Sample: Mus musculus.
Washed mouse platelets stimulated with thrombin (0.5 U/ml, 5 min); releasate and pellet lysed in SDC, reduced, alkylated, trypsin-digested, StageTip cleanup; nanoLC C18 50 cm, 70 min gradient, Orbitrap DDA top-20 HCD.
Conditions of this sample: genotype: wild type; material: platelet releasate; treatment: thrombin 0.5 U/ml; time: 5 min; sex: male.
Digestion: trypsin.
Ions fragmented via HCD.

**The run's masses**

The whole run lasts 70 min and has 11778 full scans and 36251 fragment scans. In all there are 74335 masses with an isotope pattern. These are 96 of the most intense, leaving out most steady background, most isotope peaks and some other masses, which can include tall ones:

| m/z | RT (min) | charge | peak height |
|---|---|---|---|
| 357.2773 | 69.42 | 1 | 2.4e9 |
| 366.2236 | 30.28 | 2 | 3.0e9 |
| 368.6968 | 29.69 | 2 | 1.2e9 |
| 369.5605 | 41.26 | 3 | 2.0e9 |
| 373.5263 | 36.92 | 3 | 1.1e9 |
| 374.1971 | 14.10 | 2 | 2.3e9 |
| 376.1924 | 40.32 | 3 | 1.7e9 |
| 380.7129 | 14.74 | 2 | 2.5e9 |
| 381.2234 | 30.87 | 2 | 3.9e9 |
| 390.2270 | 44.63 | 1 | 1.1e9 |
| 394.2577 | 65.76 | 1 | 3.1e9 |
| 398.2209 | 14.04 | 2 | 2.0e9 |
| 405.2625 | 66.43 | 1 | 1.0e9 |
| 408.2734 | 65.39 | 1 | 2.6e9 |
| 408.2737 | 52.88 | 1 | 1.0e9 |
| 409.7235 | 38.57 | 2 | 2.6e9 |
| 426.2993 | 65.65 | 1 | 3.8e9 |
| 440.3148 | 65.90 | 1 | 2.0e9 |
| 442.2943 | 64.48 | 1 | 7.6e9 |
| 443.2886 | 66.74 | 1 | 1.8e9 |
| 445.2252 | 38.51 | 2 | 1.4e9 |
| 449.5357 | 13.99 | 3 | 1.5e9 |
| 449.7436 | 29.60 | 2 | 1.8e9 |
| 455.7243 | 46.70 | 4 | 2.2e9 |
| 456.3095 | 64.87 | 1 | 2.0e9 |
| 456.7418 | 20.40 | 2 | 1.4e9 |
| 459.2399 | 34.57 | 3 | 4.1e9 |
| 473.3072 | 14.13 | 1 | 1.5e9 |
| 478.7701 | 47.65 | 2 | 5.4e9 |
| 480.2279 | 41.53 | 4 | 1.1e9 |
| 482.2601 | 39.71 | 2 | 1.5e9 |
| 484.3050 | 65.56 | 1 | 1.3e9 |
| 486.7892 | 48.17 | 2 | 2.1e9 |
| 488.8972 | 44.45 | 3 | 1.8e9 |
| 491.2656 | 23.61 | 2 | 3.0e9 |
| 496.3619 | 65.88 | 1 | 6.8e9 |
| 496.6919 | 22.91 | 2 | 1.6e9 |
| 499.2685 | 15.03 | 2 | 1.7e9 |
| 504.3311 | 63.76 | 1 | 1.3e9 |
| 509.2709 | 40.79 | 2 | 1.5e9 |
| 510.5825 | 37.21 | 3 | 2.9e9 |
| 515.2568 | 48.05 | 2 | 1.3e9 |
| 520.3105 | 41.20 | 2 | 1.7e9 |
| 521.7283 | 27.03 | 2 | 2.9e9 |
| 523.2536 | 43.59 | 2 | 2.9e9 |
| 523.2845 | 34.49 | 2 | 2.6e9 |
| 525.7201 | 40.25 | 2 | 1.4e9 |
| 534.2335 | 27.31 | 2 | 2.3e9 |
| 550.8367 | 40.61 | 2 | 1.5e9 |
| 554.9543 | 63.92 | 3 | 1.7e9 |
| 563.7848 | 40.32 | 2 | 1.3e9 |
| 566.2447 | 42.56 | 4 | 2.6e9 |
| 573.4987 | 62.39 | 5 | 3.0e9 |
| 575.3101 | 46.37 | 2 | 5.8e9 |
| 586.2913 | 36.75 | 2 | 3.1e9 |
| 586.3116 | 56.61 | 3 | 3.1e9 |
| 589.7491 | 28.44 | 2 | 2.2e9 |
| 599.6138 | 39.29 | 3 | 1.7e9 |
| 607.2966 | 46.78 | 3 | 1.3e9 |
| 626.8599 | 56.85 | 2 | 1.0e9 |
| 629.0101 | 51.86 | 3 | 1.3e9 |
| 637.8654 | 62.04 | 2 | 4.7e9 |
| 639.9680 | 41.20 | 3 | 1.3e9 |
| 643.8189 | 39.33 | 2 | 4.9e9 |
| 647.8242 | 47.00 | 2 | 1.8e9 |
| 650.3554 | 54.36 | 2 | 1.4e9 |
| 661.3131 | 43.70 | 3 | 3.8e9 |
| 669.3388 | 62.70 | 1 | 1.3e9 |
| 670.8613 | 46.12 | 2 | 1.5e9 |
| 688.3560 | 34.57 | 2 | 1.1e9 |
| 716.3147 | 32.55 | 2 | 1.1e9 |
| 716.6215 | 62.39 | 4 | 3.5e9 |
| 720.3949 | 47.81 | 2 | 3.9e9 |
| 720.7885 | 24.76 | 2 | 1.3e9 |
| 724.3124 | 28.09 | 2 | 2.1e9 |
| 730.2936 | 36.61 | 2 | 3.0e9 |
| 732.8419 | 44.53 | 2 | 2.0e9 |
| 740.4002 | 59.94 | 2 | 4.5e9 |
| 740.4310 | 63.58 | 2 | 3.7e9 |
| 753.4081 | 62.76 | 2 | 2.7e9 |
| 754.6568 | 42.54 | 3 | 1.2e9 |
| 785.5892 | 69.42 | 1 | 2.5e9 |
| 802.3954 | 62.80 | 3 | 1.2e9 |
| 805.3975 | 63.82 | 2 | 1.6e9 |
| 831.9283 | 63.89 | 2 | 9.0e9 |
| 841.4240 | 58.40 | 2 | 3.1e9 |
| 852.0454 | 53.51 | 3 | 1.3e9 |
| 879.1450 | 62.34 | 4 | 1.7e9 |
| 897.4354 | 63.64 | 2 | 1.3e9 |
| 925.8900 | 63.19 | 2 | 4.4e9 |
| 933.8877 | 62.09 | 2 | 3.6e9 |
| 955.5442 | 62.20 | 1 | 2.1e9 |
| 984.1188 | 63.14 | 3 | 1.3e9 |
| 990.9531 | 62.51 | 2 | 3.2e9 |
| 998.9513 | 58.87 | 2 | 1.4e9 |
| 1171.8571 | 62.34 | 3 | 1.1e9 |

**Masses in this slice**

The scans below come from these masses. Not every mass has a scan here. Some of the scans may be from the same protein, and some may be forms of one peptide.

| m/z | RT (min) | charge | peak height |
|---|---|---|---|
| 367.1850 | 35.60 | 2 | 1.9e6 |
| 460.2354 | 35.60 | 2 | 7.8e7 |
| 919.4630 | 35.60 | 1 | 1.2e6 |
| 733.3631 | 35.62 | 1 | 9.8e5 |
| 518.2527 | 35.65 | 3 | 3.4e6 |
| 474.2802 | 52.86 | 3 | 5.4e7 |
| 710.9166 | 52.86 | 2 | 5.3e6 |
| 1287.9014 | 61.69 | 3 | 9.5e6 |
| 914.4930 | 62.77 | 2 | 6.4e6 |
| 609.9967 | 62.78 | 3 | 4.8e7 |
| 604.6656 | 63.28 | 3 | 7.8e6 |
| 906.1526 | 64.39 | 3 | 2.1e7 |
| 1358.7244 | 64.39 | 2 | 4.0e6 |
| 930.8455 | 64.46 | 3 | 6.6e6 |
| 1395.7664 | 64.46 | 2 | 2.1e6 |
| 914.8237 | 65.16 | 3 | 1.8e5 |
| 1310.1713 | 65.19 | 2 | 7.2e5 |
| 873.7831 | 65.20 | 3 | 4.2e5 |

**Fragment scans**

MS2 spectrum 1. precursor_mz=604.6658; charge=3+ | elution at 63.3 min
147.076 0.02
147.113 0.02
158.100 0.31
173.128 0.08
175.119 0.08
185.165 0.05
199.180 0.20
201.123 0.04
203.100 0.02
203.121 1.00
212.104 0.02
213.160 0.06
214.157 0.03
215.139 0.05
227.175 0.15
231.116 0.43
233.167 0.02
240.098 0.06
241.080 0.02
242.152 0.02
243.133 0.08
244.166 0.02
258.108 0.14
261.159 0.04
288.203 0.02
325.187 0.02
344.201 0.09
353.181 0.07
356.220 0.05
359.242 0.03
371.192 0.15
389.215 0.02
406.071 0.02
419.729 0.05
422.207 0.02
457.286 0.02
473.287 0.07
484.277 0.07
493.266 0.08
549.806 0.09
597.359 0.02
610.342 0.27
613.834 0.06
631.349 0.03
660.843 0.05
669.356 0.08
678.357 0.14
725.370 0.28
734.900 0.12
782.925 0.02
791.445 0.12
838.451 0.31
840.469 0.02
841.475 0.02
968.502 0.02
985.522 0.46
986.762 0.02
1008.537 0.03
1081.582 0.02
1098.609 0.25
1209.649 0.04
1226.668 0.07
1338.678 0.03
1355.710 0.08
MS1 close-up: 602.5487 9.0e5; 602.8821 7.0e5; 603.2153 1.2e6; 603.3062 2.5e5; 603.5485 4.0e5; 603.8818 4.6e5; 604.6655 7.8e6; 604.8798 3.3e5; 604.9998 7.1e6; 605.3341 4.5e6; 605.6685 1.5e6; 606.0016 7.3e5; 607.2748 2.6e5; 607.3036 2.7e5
Proposed sequence: MVLLEQLFLDHNALR
Probability correct: 99%
Source protein: Platelet glycoprotein V (Gp5, Q9QZU3)
Ions assigned:
ion	m/z
y(1)	175.119
int VL-CO	185.165
int LL-CO	199.180
a(2)	203.121
int VL	213.160
int QL-CO	214.157
int LE-CO	215.139
int LL	227.175
b(2)	231.116
int LF-CO	233.167
int EQ-H2O	240.098
int QL	242.152
int LE	243.133
int EQ	258.108
int LF	261.159
y(2)	288.203
b(3)	344.201
int LEQ-H2O	353.181
int LLE	356.220
y(3)	359.242
int LEQ	371.192
y(7)²⁺	419.729
b(4)	457.286
y(4)	473.287
int LLEQ	484.277
y(8)²⁺	493.266
y(9)²⁺	549.806
y(5)	610.342
y(10)²⁺	613.834
y(11)-H2O²⁺	669.356
y(11)²⁺	678.357
y(6)	725.370
y(12)²⁺	734.900
y(13)-NH3²⁺	782.925
y(13)²⁺	791.445
y(7)	838.451
y(8)-NH3	968.502
y(8)	985.522
y(9)-NH3	1081.582
y(9)	1098.609
y(10)-NH3	1209.649
y(10)	1226.668
y(11)-NH3	1338.678
y(11)	1355.710

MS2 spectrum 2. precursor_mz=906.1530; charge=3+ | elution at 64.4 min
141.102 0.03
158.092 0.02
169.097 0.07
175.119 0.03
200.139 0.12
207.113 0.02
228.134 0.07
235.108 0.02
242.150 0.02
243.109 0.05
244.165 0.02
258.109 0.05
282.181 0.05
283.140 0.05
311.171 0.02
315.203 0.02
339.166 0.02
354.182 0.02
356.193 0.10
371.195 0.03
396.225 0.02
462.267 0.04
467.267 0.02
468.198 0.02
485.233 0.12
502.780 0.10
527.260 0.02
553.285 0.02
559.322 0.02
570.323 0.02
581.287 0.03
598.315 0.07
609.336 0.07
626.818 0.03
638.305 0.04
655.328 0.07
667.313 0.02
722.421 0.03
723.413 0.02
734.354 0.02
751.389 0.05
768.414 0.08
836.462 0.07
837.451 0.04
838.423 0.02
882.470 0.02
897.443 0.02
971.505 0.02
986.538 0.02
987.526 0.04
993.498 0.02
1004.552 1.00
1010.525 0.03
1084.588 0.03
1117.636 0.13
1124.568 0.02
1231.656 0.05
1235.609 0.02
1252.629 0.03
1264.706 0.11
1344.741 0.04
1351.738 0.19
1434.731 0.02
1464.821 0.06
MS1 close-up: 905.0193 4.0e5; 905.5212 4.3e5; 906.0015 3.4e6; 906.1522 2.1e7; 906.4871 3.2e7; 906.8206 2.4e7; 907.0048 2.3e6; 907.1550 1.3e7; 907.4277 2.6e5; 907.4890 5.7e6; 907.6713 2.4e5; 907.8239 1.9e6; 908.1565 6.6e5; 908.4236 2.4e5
Proposed sequence: NLQELGLNQNQLSFLPANLFSSLR
Probability correct: 99%
Source protein: Platelet glycoprotein V (Gp5, Q9QZU3)
Ions assigned:
ion	m/z
int PA-CO	141.102
y(1)-NH3	158.092
int PA	169.097
y(1)	175.119
a(2)	200.139
int SF-CO	207.113
b(2)	228.134
int SF	235.108
int LQ	242.150
int NQ	243.109
int QE	258.109
int LPA	282.181
int PAN	283.140
b(3)-NH3	339.166
b(3)	356.193
int LQE	371.195
int LPAN	396.225
y(4)	462.267
b(4)	485.233
y(9)²⁺	502.780
y(10)²⁺	559.322
a(5)	570.323
b(5)-NH3	581.287
b(5)	598.315
y(5)	609.336
y(6)	722.421
y(7)	836.462
b(8)	882.470
y(9)-H2O	986.538
y(9)-NH3	987.526
b(9)-NH3	993.498
y(9)	1004.552
b(9)	1010.525
y(10)	1117.636
b(10)	1124.568
b(11)-NH3	1235.609
b(11)	1252.629
y(11)	1264.706
y(12)	1351.738
b(13)-H2O	1434.731
y(13)	1464.821

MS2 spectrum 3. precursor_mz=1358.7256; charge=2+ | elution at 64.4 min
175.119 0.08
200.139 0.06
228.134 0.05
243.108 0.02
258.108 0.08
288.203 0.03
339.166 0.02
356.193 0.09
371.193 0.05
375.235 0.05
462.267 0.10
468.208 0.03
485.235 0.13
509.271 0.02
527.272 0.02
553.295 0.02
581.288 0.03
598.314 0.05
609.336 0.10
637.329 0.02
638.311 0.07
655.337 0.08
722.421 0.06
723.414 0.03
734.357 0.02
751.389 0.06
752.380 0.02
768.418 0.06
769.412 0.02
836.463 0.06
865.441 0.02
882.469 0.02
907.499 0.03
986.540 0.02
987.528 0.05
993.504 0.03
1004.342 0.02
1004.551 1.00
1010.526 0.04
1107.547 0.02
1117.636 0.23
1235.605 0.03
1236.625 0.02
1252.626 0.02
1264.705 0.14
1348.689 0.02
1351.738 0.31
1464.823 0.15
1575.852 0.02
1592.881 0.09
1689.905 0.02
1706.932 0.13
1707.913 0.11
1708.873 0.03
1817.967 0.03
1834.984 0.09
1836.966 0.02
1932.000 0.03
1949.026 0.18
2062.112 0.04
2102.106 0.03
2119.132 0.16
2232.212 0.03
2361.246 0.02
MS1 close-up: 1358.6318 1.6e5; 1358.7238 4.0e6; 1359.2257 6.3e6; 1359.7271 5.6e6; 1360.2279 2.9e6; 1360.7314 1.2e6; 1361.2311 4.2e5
Same neutral mass as scan 2, at another charge and at about the same time. The peaks in common include that scan's y(5), y(6), y(7), y(9), y(10), y(11), y(12) and y(13).
Proposed sequence: NLQELGLNQNQLSFLPANLFSSLR
Probability correct: 99%
Source protein: Platelet glycoprotein V (Gp5, Q9QZU3)
Ions assigned:
ion	m/z
y(1)	175.119
a(2)	200.139
b(2)	228.134
int NQ	243.108
int QE	258.108
y(2)	288.203
b(3)-NH3	339.166
b(3)	356.193
int LQE	371.193
y(3)	375.235
y(4)	462.267
b(4)-NH3	468.208
b(4)	485.235
b(5)-NH3	581.288
b(5)	598.314
y(5)	609.336
b(6)-H2O	637.329
b(6)-NH3	638.311
b(6)	655.337
y(6)	722.421
b(7)	768.418
y(7)	836.463
b(8)-NH3	865.441
b(8)	882.469
y(8)	907.499
y(9)-H2O	986.540
y(9)-NH3	987.528
b(9)-NH3	993.504
y(9)	1004.551
b(9)	1010.526
b(10)-NH3	1107.547
y(10)	1117.636
b(11)-NH3	1235.605
b(11)	1252.626
y(11)	1264.705
b(12)-NH3	1348.689
y(12)	1351.738
y(13)	1464.823
y(14)-NH3	1575.852
y(14)	1592.881
y(15)-NH3	1689.905
y(15)	1706.932
y(16)-NH3	1817.967
y(16)	1834.984
y(17)-NH3	1932.000
y(17)	1949.026
y(18)	2062.112
y(19)-NH3	2102.106
y(19)	2119.132
y(20)	2232.212
y(21)	2361.246

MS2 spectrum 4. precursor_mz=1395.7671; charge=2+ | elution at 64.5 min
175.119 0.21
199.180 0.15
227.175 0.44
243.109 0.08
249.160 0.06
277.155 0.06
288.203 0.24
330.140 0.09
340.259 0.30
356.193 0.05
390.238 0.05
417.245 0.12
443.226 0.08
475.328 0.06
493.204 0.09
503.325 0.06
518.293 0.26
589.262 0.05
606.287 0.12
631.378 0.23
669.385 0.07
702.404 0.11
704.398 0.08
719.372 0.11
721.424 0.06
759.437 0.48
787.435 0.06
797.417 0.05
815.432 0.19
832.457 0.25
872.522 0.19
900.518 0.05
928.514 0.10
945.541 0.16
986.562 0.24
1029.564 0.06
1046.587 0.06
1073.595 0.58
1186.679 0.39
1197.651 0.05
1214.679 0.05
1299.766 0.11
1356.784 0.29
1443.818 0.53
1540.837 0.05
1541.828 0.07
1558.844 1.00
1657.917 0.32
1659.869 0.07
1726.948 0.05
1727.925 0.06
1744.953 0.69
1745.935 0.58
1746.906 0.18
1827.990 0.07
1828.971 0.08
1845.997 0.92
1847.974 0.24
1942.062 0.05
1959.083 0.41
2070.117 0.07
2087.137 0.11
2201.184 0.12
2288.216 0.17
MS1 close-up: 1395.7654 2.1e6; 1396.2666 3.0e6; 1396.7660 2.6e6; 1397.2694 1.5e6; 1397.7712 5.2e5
Proposed sequence: LLLYSNQLTSVDSGLLSNLGALTELR
Probability correct: 99%
Source protein: Platelet glycoprotein V (Gp5, Q9QZU3)
Ions assigned:
ion	m/z
y(1)	175.119
a(2)	199.180
b(2)	227.175
int NQ	243.109
int LY-CO	249.160
int LY	277.155
y(2)	288.203
int SNQ	330.140
b(3)	340.259
int NQL	356.193
int LLY	390.238
y(3)	417.245
int SNQL	443.226
a(4)	475.328
int YSNQ	493.204
b(4)	503.325
y(4)	518.293
y(5)	631.378
b(6)	704.398
y(7)	759.437
b(7)-NH3	815.432
b(7)	832.457
y(8)	872.522
b(8)-NH3	928.514
b(8)	945.541
y(9)	986.562
b(9)-NH3	1029.564
b(9)	1046.587
y(10)	1073.595
y(11)	1186.679
b(11)-H2O	1214.679
y(12)	1299.766
y(13)	1356.784
y(14)	1443.818
y(15)-H2O	1540.837
y(15)-NH3	1541.828
y(15)	1558.844
y(16)	1657.917
y(17)-H2O	1726.948
y(17)-NH3	1727.925
y(17)	1744.953
y(18)-H2O	1827.990
y(18)-NH3	1828.971
y(18)	1845.997
y(19)-NH3	1942.062
y(19)	1959.083
y(20)-NH3	2070.117
y(20)	2087.137
y(21)	2201.184
y(22)	2288.216

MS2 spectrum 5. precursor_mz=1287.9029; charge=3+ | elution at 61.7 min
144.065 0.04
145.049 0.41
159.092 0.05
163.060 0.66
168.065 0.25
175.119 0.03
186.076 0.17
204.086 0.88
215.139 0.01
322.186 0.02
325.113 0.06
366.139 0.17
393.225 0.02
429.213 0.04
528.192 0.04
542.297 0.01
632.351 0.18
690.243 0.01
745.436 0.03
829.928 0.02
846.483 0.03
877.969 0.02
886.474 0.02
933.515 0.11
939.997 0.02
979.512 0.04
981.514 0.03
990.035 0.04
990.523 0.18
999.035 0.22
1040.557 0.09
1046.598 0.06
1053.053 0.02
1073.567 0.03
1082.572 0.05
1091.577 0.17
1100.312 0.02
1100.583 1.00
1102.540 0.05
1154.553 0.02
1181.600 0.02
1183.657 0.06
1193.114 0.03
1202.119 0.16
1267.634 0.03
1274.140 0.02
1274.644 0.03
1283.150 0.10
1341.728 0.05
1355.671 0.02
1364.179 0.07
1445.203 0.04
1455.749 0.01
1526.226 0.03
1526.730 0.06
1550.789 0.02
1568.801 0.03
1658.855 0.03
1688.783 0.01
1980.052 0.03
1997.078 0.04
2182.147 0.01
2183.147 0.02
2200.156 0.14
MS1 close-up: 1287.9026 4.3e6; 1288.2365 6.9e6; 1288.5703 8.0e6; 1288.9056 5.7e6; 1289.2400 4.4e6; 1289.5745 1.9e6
Proposed sequence: ELWLN[Glycan:HexNAc2Hex9]GTHLSTLPAAAFR
Probability correct: 90%
Source protein: Platelet glycoprotein V (Gp5, Q9QZU3)
Ions assigned:
ion	m/z
oxonium HexNAc fragment	144.065
imm. W	159.092
oxonium HexNAc-2H2O	168.065
y(1)	175.119
oxonium HexNAc-H2O	186.076
oxonium HexNAc	204.086
a(2)	215.139
y(2)	322.186
oxonium HexHexNAc	366.139
y(3)	393.225
b(3)	429.213
oxonium Hex2HexNAc	528.192
b(4)	542.297
y(6)	632.351
y(7)	745.436
b(16)-NH3²⁺	829.928
y(8)	846.483
y(16)²⁺	877.969
y(9)	933.515
Y0²⁺	999.035
y(10)	1046.598
Y1²⁺	1100.583
y(11)	1183.657
Y2²⁺	1202.119
Y3²⁺	1283.150
y(13)	1341.728
Y5²⁺	1445.203
b(16)-NH3	1658.855
Y1	2200.156

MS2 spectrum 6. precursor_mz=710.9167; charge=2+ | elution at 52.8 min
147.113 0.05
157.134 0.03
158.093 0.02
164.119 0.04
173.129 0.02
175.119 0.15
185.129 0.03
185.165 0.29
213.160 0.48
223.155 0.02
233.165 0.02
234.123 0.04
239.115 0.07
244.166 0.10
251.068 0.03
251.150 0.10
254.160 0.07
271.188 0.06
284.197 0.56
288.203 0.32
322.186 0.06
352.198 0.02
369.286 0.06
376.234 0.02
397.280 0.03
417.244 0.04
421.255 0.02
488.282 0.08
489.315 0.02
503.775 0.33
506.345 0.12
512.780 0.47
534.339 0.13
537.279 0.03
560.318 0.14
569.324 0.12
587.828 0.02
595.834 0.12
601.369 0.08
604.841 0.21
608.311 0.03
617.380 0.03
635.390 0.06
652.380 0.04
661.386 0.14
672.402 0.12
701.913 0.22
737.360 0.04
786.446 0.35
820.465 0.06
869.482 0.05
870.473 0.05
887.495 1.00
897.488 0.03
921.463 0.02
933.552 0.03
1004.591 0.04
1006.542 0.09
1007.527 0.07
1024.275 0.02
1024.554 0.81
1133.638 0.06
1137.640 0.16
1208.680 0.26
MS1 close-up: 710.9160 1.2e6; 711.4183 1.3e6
Proposed sequence: VLALHTNALAELR
Probability correct: 99%
Source protein: Platelet glycoprotein V (Gp5, Q9QZU3)
Ions assigned:
ion	m/z
int LA-CO	157.134
y(1)-NH3	158.093
y(1)	175.119
int LA	185.129
a(2)	185.165
b(2)	213.160
int LH-CO	223.155
int HT	239.115
int LH	251.150
b(3)	284.197
y(2)	288.203
int ALH	322.186
int LHT	352.198
a(4)	369.286
b(4)	397.280
y(3)	417.244
y(4)	488.282
y(9)-H2O²⁺	503.775
a(5)	506.345
y(9)²⁺	512.780
b(5)	534.339
y(10)-H2O²⁺	560.318
y(10)²⁺	569.324
y(11)-H2O²⁺	595.834
y(5)	601.369
y(11)²⁺	604.841
b(6)-H2O	617.380
b(6)	635.390
y(12)-H2O²⁺	652.380
y(12)²⁺	661.386
y(6)	672.402
p-H2O²⁺	701.913
y(7)	786.446
b(8)	820.465
y(8)-H2O	869.482
y(8)-NH3	870.473
y(8)	887.495
b(9)	933.552
b(10)	1004.591
y(9)-H2O	1006.542
y(9)-NH3	1007.527
y(9)	1024.554
b(11)	1133.638
y(10)	1137.640
y(11)	1208.680

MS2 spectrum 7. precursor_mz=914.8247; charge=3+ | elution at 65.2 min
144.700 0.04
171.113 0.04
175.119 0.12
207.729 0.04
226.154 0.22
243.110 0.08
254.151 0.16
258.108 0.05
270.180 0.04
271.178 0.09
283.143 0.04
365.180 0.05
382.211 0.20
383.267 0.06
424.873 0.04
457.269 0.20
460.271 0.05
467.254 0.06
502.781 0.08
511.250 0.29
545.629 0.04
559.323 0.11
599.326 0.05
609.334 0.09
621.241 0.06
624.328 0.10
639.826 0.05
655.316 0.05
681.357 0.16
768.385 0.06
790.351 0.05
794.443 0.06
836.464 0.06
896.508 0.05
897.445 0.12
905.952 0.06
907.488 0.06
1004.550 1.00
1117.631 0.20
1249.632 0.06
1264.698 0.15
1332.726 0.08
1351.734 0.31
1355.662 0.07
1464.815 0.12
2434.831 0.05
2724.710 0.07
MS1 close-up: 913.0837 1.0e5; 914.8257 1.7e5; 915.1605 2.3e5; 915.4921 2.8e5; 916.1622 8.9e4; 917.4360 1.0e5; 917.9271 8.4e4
Compared with scan 2, this peptide measures about 26.02 Da heavier. The peaks in common include that scan's y(7), y(9), y(9)²⁺, y(10), y(10)²⁺, y(11), y(12) and y(13). Shifted by that mass: scan 2's b(2) to 254.151, b(3) to 382.211, b(4) to 511.250, b(5) to 624.328.
Proposed sequence: [Delta:H(2)C(2)]-NLQELGLNQNQLSFLPANLFSSLR
Probability correct: 90%
Source protein: Platelet glycoprotein V (Gp5, Q9QZU3)
Ions assigned:
ion	m/z
int LG	171.113
y(1)	175.119
a(2)	226.154
int NQ	243.110
b(2)	254.151
int QE	258.108
y(2)-NH3	271.178
b(3)-NH3	365.180
b(3)	382.211
y(9)²⁺	502.781
b(4)	511.250
y(10)²⁺	559.323
y(5)	609.334
b(5)	624.328
b(6)	681.357
b(7)	794.443
y(7)	836.464
y(8)	907.488
y(9)	1004.550
y(10)	1117.631
y(11)	1264.698
y(12)	1351.734
y(13)	1464.815

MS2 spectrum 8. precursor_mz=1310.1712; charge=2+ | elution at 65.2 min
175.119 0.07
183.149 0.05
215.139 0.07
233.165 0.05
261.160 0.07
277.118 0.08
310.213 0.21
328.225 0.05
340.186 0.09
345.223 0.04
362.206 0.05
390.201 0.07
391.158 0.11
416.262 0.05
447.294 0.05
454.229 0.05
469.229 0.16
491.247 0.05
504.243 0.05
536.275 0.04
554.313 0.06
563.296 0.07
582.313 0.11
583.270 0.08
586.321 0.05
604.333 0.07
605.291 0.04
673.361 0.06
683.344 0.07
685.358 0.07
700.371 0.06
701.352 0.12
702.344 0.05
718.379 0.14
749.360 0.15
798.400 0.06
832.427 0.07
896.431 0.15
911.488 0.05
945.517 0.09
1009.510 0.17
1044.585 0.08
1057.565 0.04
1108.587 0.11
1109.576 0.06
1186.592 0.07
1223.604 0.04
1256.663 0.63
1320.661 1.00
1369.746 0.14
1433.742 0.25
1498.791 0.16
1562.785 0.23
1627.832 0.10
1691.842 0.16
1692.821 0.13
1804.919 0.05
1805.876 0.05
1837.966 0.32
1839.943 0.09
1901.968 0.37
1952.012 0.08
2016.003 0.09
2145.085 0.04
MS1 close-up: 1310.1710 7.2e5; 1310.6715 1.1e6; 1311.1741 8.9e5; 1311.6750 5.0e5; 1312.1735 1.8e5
Proposed sequence: LTLFENPLEELPDVLFGEM[Oxidation]AGLR
Probability correct: 99%
Source protein: Platelet glycoprotein V (Gp5, Q9QZU3)
Ions assigned:
ion	m/z
y(1)	175.119
b(2)	215.139
int LF-CO	233.165
int LF	261.160
int FE	277.118
b(3)-H2O	310.213
b(3)	328.225
int PLE	340.186
y(3)	345.223
int TLF	362.206
int LFE	390.201
int FEN	391.158
y(4)	416.262
int ENPL	454.229
int PLEE	469.229
int TLFE	491.247
int LFEN	504.243
y(5)	563.296
int PLEEL	582.313
b(5)-H2O	586.321
b(5)	604.333
y(7)-CH4SO	685.358
b(6)-H2O	700.371
b(6)-NH3	701.352
b(6)	718.379
y(7)	749.360
b(7)-NH3	798.400
y(8)-CH4SO	832.427
y(8)	896.431
b(8)-NH3	911.488
y(9)-CH4SO	945.517
y(9)	1009.510
y(10)-CH4SO	1044.585
b(9)	1057.565
y(10)	1108.587
b(10)	1186.592
y(11)	1223.604
y(12)-CH4SO	1256.663
y(12)	1320.661
y(13)-CH4SO	1369.746
y(13)	1433.742
y(14)-CH4SO	1498.791
y(14)	1562.785
y(15)-CH4SO	1627.832
y(15)	1691.842
y(16)	1804.919
y(17)-CH4SO	1837.966
y(17)	1901.968
y(18)-CH4SO	1952.012
y(18)	2016.003
y(19)	2145.085

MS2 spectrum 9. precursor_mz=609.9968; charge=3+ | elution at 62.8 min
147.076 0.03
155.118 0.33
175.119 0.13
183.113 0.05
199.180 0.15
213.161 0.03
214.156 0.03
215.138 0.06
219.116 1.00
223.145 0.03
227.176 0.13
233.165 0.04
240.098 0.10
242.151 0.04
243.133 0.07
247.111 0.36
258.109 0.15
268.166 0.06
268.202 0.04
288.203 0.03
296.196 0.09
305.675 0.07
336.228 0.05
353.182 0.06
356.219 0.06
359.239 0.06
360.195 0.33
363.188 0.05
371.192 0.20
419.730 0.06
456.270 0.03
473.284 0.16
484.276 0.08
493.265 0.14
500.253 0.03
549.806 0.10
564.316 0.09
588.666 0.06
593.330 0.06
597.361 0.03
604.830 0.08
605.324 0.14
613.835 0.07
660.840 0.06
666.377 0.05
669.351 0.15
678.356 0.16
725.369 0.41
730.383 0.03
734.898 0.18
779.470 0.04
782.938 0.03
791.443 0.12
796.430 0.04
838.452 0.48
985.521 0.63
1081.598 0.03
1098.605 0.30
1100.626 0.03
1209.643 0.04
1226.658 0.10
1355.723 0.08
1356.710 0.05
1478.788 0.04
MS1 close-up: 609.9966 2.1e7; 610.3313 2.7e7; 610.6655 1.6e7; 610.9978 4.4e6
Relative to scan 1, this peptide measures about 15.99 Da heavier. Shared peaks include scan 1's y(8), y(8)²⁺, y(9), y(9)²⁺, y(10), y(10)²⁺, y(12)²⁺ and y(13)²⁺. Shifted by that mass: that scan's b(2) to 247.111, b(3) to 360.195, b(4) to 473.284.
Proposed sequence: M[Oxidation]VLLEQLFLDHNALR
Probability correct: 99%
Source protein: Platelet glycoprotein V (Gp5, Q9QZU3)
Ions assigned:
ion	m/z
y(1)	175.119
b(2)-CH4SO	183.113
int LL-CO	199.180
int VL	213.161
int QL-CO	214.156
int LE-CO	215.138
a(2)	219.116
int LL	227.176
int EQ-H2O	240.098
int QL	242.151
int LE	243.133
b(2)	247.111
int EQ	258.109
y(2)	288.203
b(3)-CH4SO	296.196
y(5)²⁺	305.675
int LEQ-H2O	353.182
int LLE	356.219
y(3)	359.239
b(3)	360.195
y(6)²⁺	363.188
int LEQ	371.192
y(7)²⁺	419.730
b(4)	473.284
int LLEQ	484.276
y(8)²⁺	493.265
y(9)²⁺	549.806
p-CH4SO³⁺	588.666
y(10)-H2O²⁺	604.830
y(10)-NH3²⁺	605.324
y(10)²⁺	613.835
b(11)-H2O²⁺	669.351
b(11)²⁺	678.356
y(6)	725.369
b(6)	730.383
y(12)²⁺	734.898
b(7)-CH4SO	779.470
y(13)²⁺	791.443
y(7)	838.452
y(8)	985.521
y(9)	1098.605
y(10)-NH3	1209.643
y(10)	1226.658

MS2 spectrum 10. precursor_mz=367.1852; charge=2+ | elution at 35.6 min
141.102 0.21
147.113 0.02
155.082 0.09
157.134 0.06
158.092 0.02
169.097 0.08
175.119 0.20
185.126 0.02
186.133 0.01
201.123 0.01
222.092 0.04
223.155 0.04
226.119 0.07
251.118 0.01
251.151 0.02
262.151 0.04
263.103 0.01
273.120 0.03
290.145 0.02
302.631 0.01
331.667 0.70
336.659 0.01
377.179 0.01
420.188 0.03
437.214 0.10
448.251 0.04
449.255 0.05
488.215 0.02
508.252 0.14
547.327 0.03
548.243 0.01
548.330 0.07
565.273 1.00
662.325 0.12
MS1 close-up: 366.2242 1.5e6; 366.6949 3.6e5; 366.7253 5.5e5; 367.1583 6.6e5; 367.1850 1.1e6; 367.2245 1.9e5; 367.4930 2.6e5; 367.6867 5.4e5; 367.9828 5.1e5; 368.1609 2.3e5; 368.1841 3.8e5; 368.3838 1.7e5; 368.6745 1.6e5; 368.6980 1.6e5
Proposed sequence: APGAFDR
Probability correct: 99%
Source protein: Platelet glycoprotein V (Gp5, Q9QZU3)
Ions assigned:
ion	m/z
a(2)	141.102
int PG	155.082
y(1)-NH3	158.092
b(2)	169.097
y(1)	175.119
b(3)	226.119
int FD	263.103
y(2)-NH3	273.120
y(2)	290.145
y(6)²⁺	331.667
y(3)-NH3	420.188
y(3)	437.214
int PGAFD	488.215
y(4)	508.252
y(5)-NH3	548.243
y(5)	565.273
y(6)	662.325

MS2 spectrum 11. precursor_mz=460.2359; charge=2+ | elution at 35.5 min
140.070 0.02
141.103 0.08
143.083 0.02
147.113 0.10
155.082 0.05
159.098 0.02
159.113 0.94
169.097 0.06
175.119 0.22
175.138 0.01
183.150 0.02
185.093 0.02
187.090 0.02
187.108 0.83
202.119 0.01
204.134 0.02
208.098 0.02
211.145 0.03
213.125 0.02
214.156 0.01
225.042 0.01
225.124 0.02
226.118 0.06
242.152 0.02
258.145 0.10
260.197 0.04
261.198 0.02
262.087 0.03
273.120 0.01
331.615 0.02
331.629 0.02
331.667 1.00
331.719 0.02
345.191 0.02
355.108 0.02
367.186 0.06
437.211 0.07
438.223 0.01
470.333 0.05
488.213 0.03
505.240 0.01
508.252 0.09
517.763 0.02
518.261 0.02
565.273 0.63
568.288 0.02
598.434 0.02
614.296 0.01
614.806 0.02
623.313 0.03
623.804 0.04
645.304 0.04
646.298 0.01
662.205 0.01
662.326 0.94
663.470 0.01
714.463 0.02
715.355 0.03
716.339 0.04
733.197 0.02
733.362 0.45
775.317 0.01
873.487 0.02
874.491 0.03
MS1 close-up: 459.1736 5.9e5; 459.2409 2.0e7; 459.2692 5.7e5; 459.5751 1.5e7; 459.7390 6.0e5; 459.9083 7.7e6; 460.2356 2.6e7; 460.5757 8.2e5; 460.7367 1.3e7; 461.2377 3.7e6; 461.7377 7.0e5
Relative to scan 10, the neutral mass is about 186.10 Da heavier. The two peak together, so the shorter may have broken off the longer in the ion source. Recurring here: scan 10's y(1), y(3), y(4), y(5), y(6) and y(6)²⁺.
Proposed sequence: SVAPGAFDR
Probability correct: 99%
Source protein: Platelet glycoprotein V (Gp5, Q9QZU3)
Ions assigned:
ion	m/z
int PG	155.082
a(2)	159.113
b(2)-H2O	169.097
y(1)	175.119
b(2)	187.108
int APG	226.118
b(3)	258.145
y(2)-NH3	273.120
y(6)²⁺	331.667
y(7)²⁺	367.186
y(3)	437.211
int PGAFD	488.213
y(4)	508.252
y(5)	565.273
y(6)-NH3	645.304
y(6)	662.326
y(7)-H2O	715.355
y(7)-NH3	716.339
y(7)	733.362

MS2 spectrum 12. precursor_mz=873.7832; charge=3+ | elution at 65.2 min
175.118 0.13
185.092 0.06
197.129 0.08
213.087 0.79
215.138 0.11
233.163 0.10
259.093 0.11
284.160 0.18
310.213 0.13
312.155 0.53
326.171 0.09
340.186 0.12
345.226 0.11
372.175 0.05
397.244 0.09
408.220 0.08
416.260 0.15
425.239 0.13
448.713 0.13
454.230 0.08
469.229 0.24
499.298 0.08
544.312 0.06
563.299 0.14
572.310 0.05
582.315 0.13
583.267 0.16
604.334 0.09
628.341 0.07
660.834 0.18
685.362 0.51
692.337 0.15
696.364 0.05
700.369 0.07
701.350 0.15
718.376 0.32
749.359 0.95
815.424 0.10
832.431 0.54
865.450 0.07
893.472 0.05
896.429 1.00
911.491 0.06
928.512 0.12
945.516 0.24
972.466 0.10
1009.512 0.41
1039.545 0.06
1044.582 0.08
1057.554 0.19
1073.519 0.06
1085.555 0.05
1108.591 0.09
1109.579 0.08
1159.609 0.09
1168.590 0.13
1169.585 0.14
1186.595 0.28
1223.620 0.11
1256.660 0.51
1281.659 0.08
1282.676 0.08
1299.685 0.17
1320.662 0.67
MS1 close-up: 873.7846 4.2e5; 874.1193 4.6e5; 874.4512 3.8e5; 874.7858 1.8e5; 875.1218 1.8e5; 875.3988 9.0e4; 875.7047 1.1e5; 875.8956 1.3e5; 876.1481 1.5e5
The same neutral mass as scan 8, at another charge and at about the same time. Recurring here: scan 8's y(4), y(5), y(7), y(8), y(9), y(10), y(11) and y(12).
Proposed sequence: LTLFENPLEELPDVLFGEM[Oxidation]AGLR
Probability correct: 99%
Source protein: Platelet glycoprotein V (Gp5, Q9QZU3)
Ions assigned:
ion	m/z
y(1)	175.118
int PD-CO	185.092
b(2)-H2O	197.129
int PD	213.087
b(2)	215.138
int EE	259.093
b(3)-H2O	310.213
int PDV	312.155
int LPD	326.171
int PLE	340.186
y(3)	345.226
int LEE	372.175
y(4)	416.260
int LPDV	425.239
y(8)²⁺	448.713
int ENPL	454.230
int PLEE	469.229
y(5)-CH4SO	499.298
y(5)	563.299
int PDVLF	572.310
int PLEEL	582.315
b(5)	604.334
y(6)-CH4SO	628.341
y(12)²⁺	660.834
y(7)-CH4SO	685.362
y(6)	692.337
b(6)-H2O	700.369
b(6)-NH3	701.350
b(6)	718.376
y(7)	749.359
b(7)	815.424
y(8)-CH4SO	832.431
y(8)	896.429
b(8)-NH3	911.491
b(8)	928.512
y(9)-CH4SO	945.516
y(9)	1009.512
b(9)-H2O	1039.545
y(10)-CH4SO	1044.582
b(9)	1057.554
y(10)	1108.591
y(11)-CH4SO	1159.609
b(10)-H2O	1168.590
b(10)-NH3	1169.585
b(10)	1186.595
y(11)	1223.620
y(12)-CH4SO	1256.660
b(11)-H2O	1281.659
b(11)	1299.685
y(12)	1320.662

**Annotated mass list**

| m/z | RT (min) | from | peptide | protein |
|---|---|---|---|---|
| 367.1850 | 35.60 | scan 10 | APGAFDR | Gp5 |
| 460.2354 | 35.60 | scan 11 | SVAPGAFDR | Gp5 |
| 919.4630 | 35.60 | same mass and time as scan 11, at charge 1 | SVAPGAFDR | Gp5 |
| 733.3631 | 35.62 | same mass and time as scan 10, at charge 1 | APGAFDR | Gp5 |
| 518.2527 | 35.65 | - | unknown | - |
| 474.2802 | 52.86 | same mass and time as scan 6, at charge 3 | VLALHTNALAELR | Gp5 |
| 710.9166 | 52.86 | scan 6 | VLALHTNALAELR | Gp5 |
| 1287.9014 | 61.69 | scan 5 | ELWLN[Glycan:HexNAc2Hex9]GTHLSTLPAAAFR | Gp5 |
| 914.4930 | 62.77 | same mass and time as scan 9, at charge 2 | M[Oxidation]VLLEQLFLDHNALR | Gp5 |
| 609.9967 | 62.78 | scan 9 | M[Oxidation]VLLEQLFLDHNALR | Gp5 |
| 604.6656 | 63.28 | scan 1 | MVLLEQLFLDHNALR | Gp5 |
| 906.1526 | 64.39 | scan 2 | NLQELGLNQNQLSFLPANLFSSLR | Gp5 |
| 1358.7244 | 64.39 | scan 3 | NLQELGLNQNQLSFLPANLFSSLR | Gp5 |
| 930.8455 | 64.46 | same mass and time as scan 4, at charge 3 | LLLYSNQLTSVDSGLLSNLGALTELR | Gp5 |
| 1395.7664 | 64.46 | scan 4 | LLLYSNQLTSVDSGLLSNLGALTELR | Gp5 |
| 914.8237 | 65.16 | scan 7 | [Delta:H(2)C(2)]-NLQELGLNQNQLSFLPANLFSSLR | Gp5 |
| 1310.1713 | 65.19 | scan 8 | LTLFENPLEELPDVLFGEM[Oxidation]AGLR | Gp5 |
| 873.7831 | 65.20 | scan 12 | LTLFENPLEELPDVLFGEM[Oxidation]AGLR | Gp5 |

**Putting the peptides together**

- Scans 1, 2, 3, 4, 5, 6, 7, 8, 9, 10, 11 and 12: 8 peptides of Platelet glycoprotein V (Gp5, Q9QZU3). These scans cover residues 121-135, 147-170, 199-224, 232-240, 271-311 and 343-355 of its 567 residues.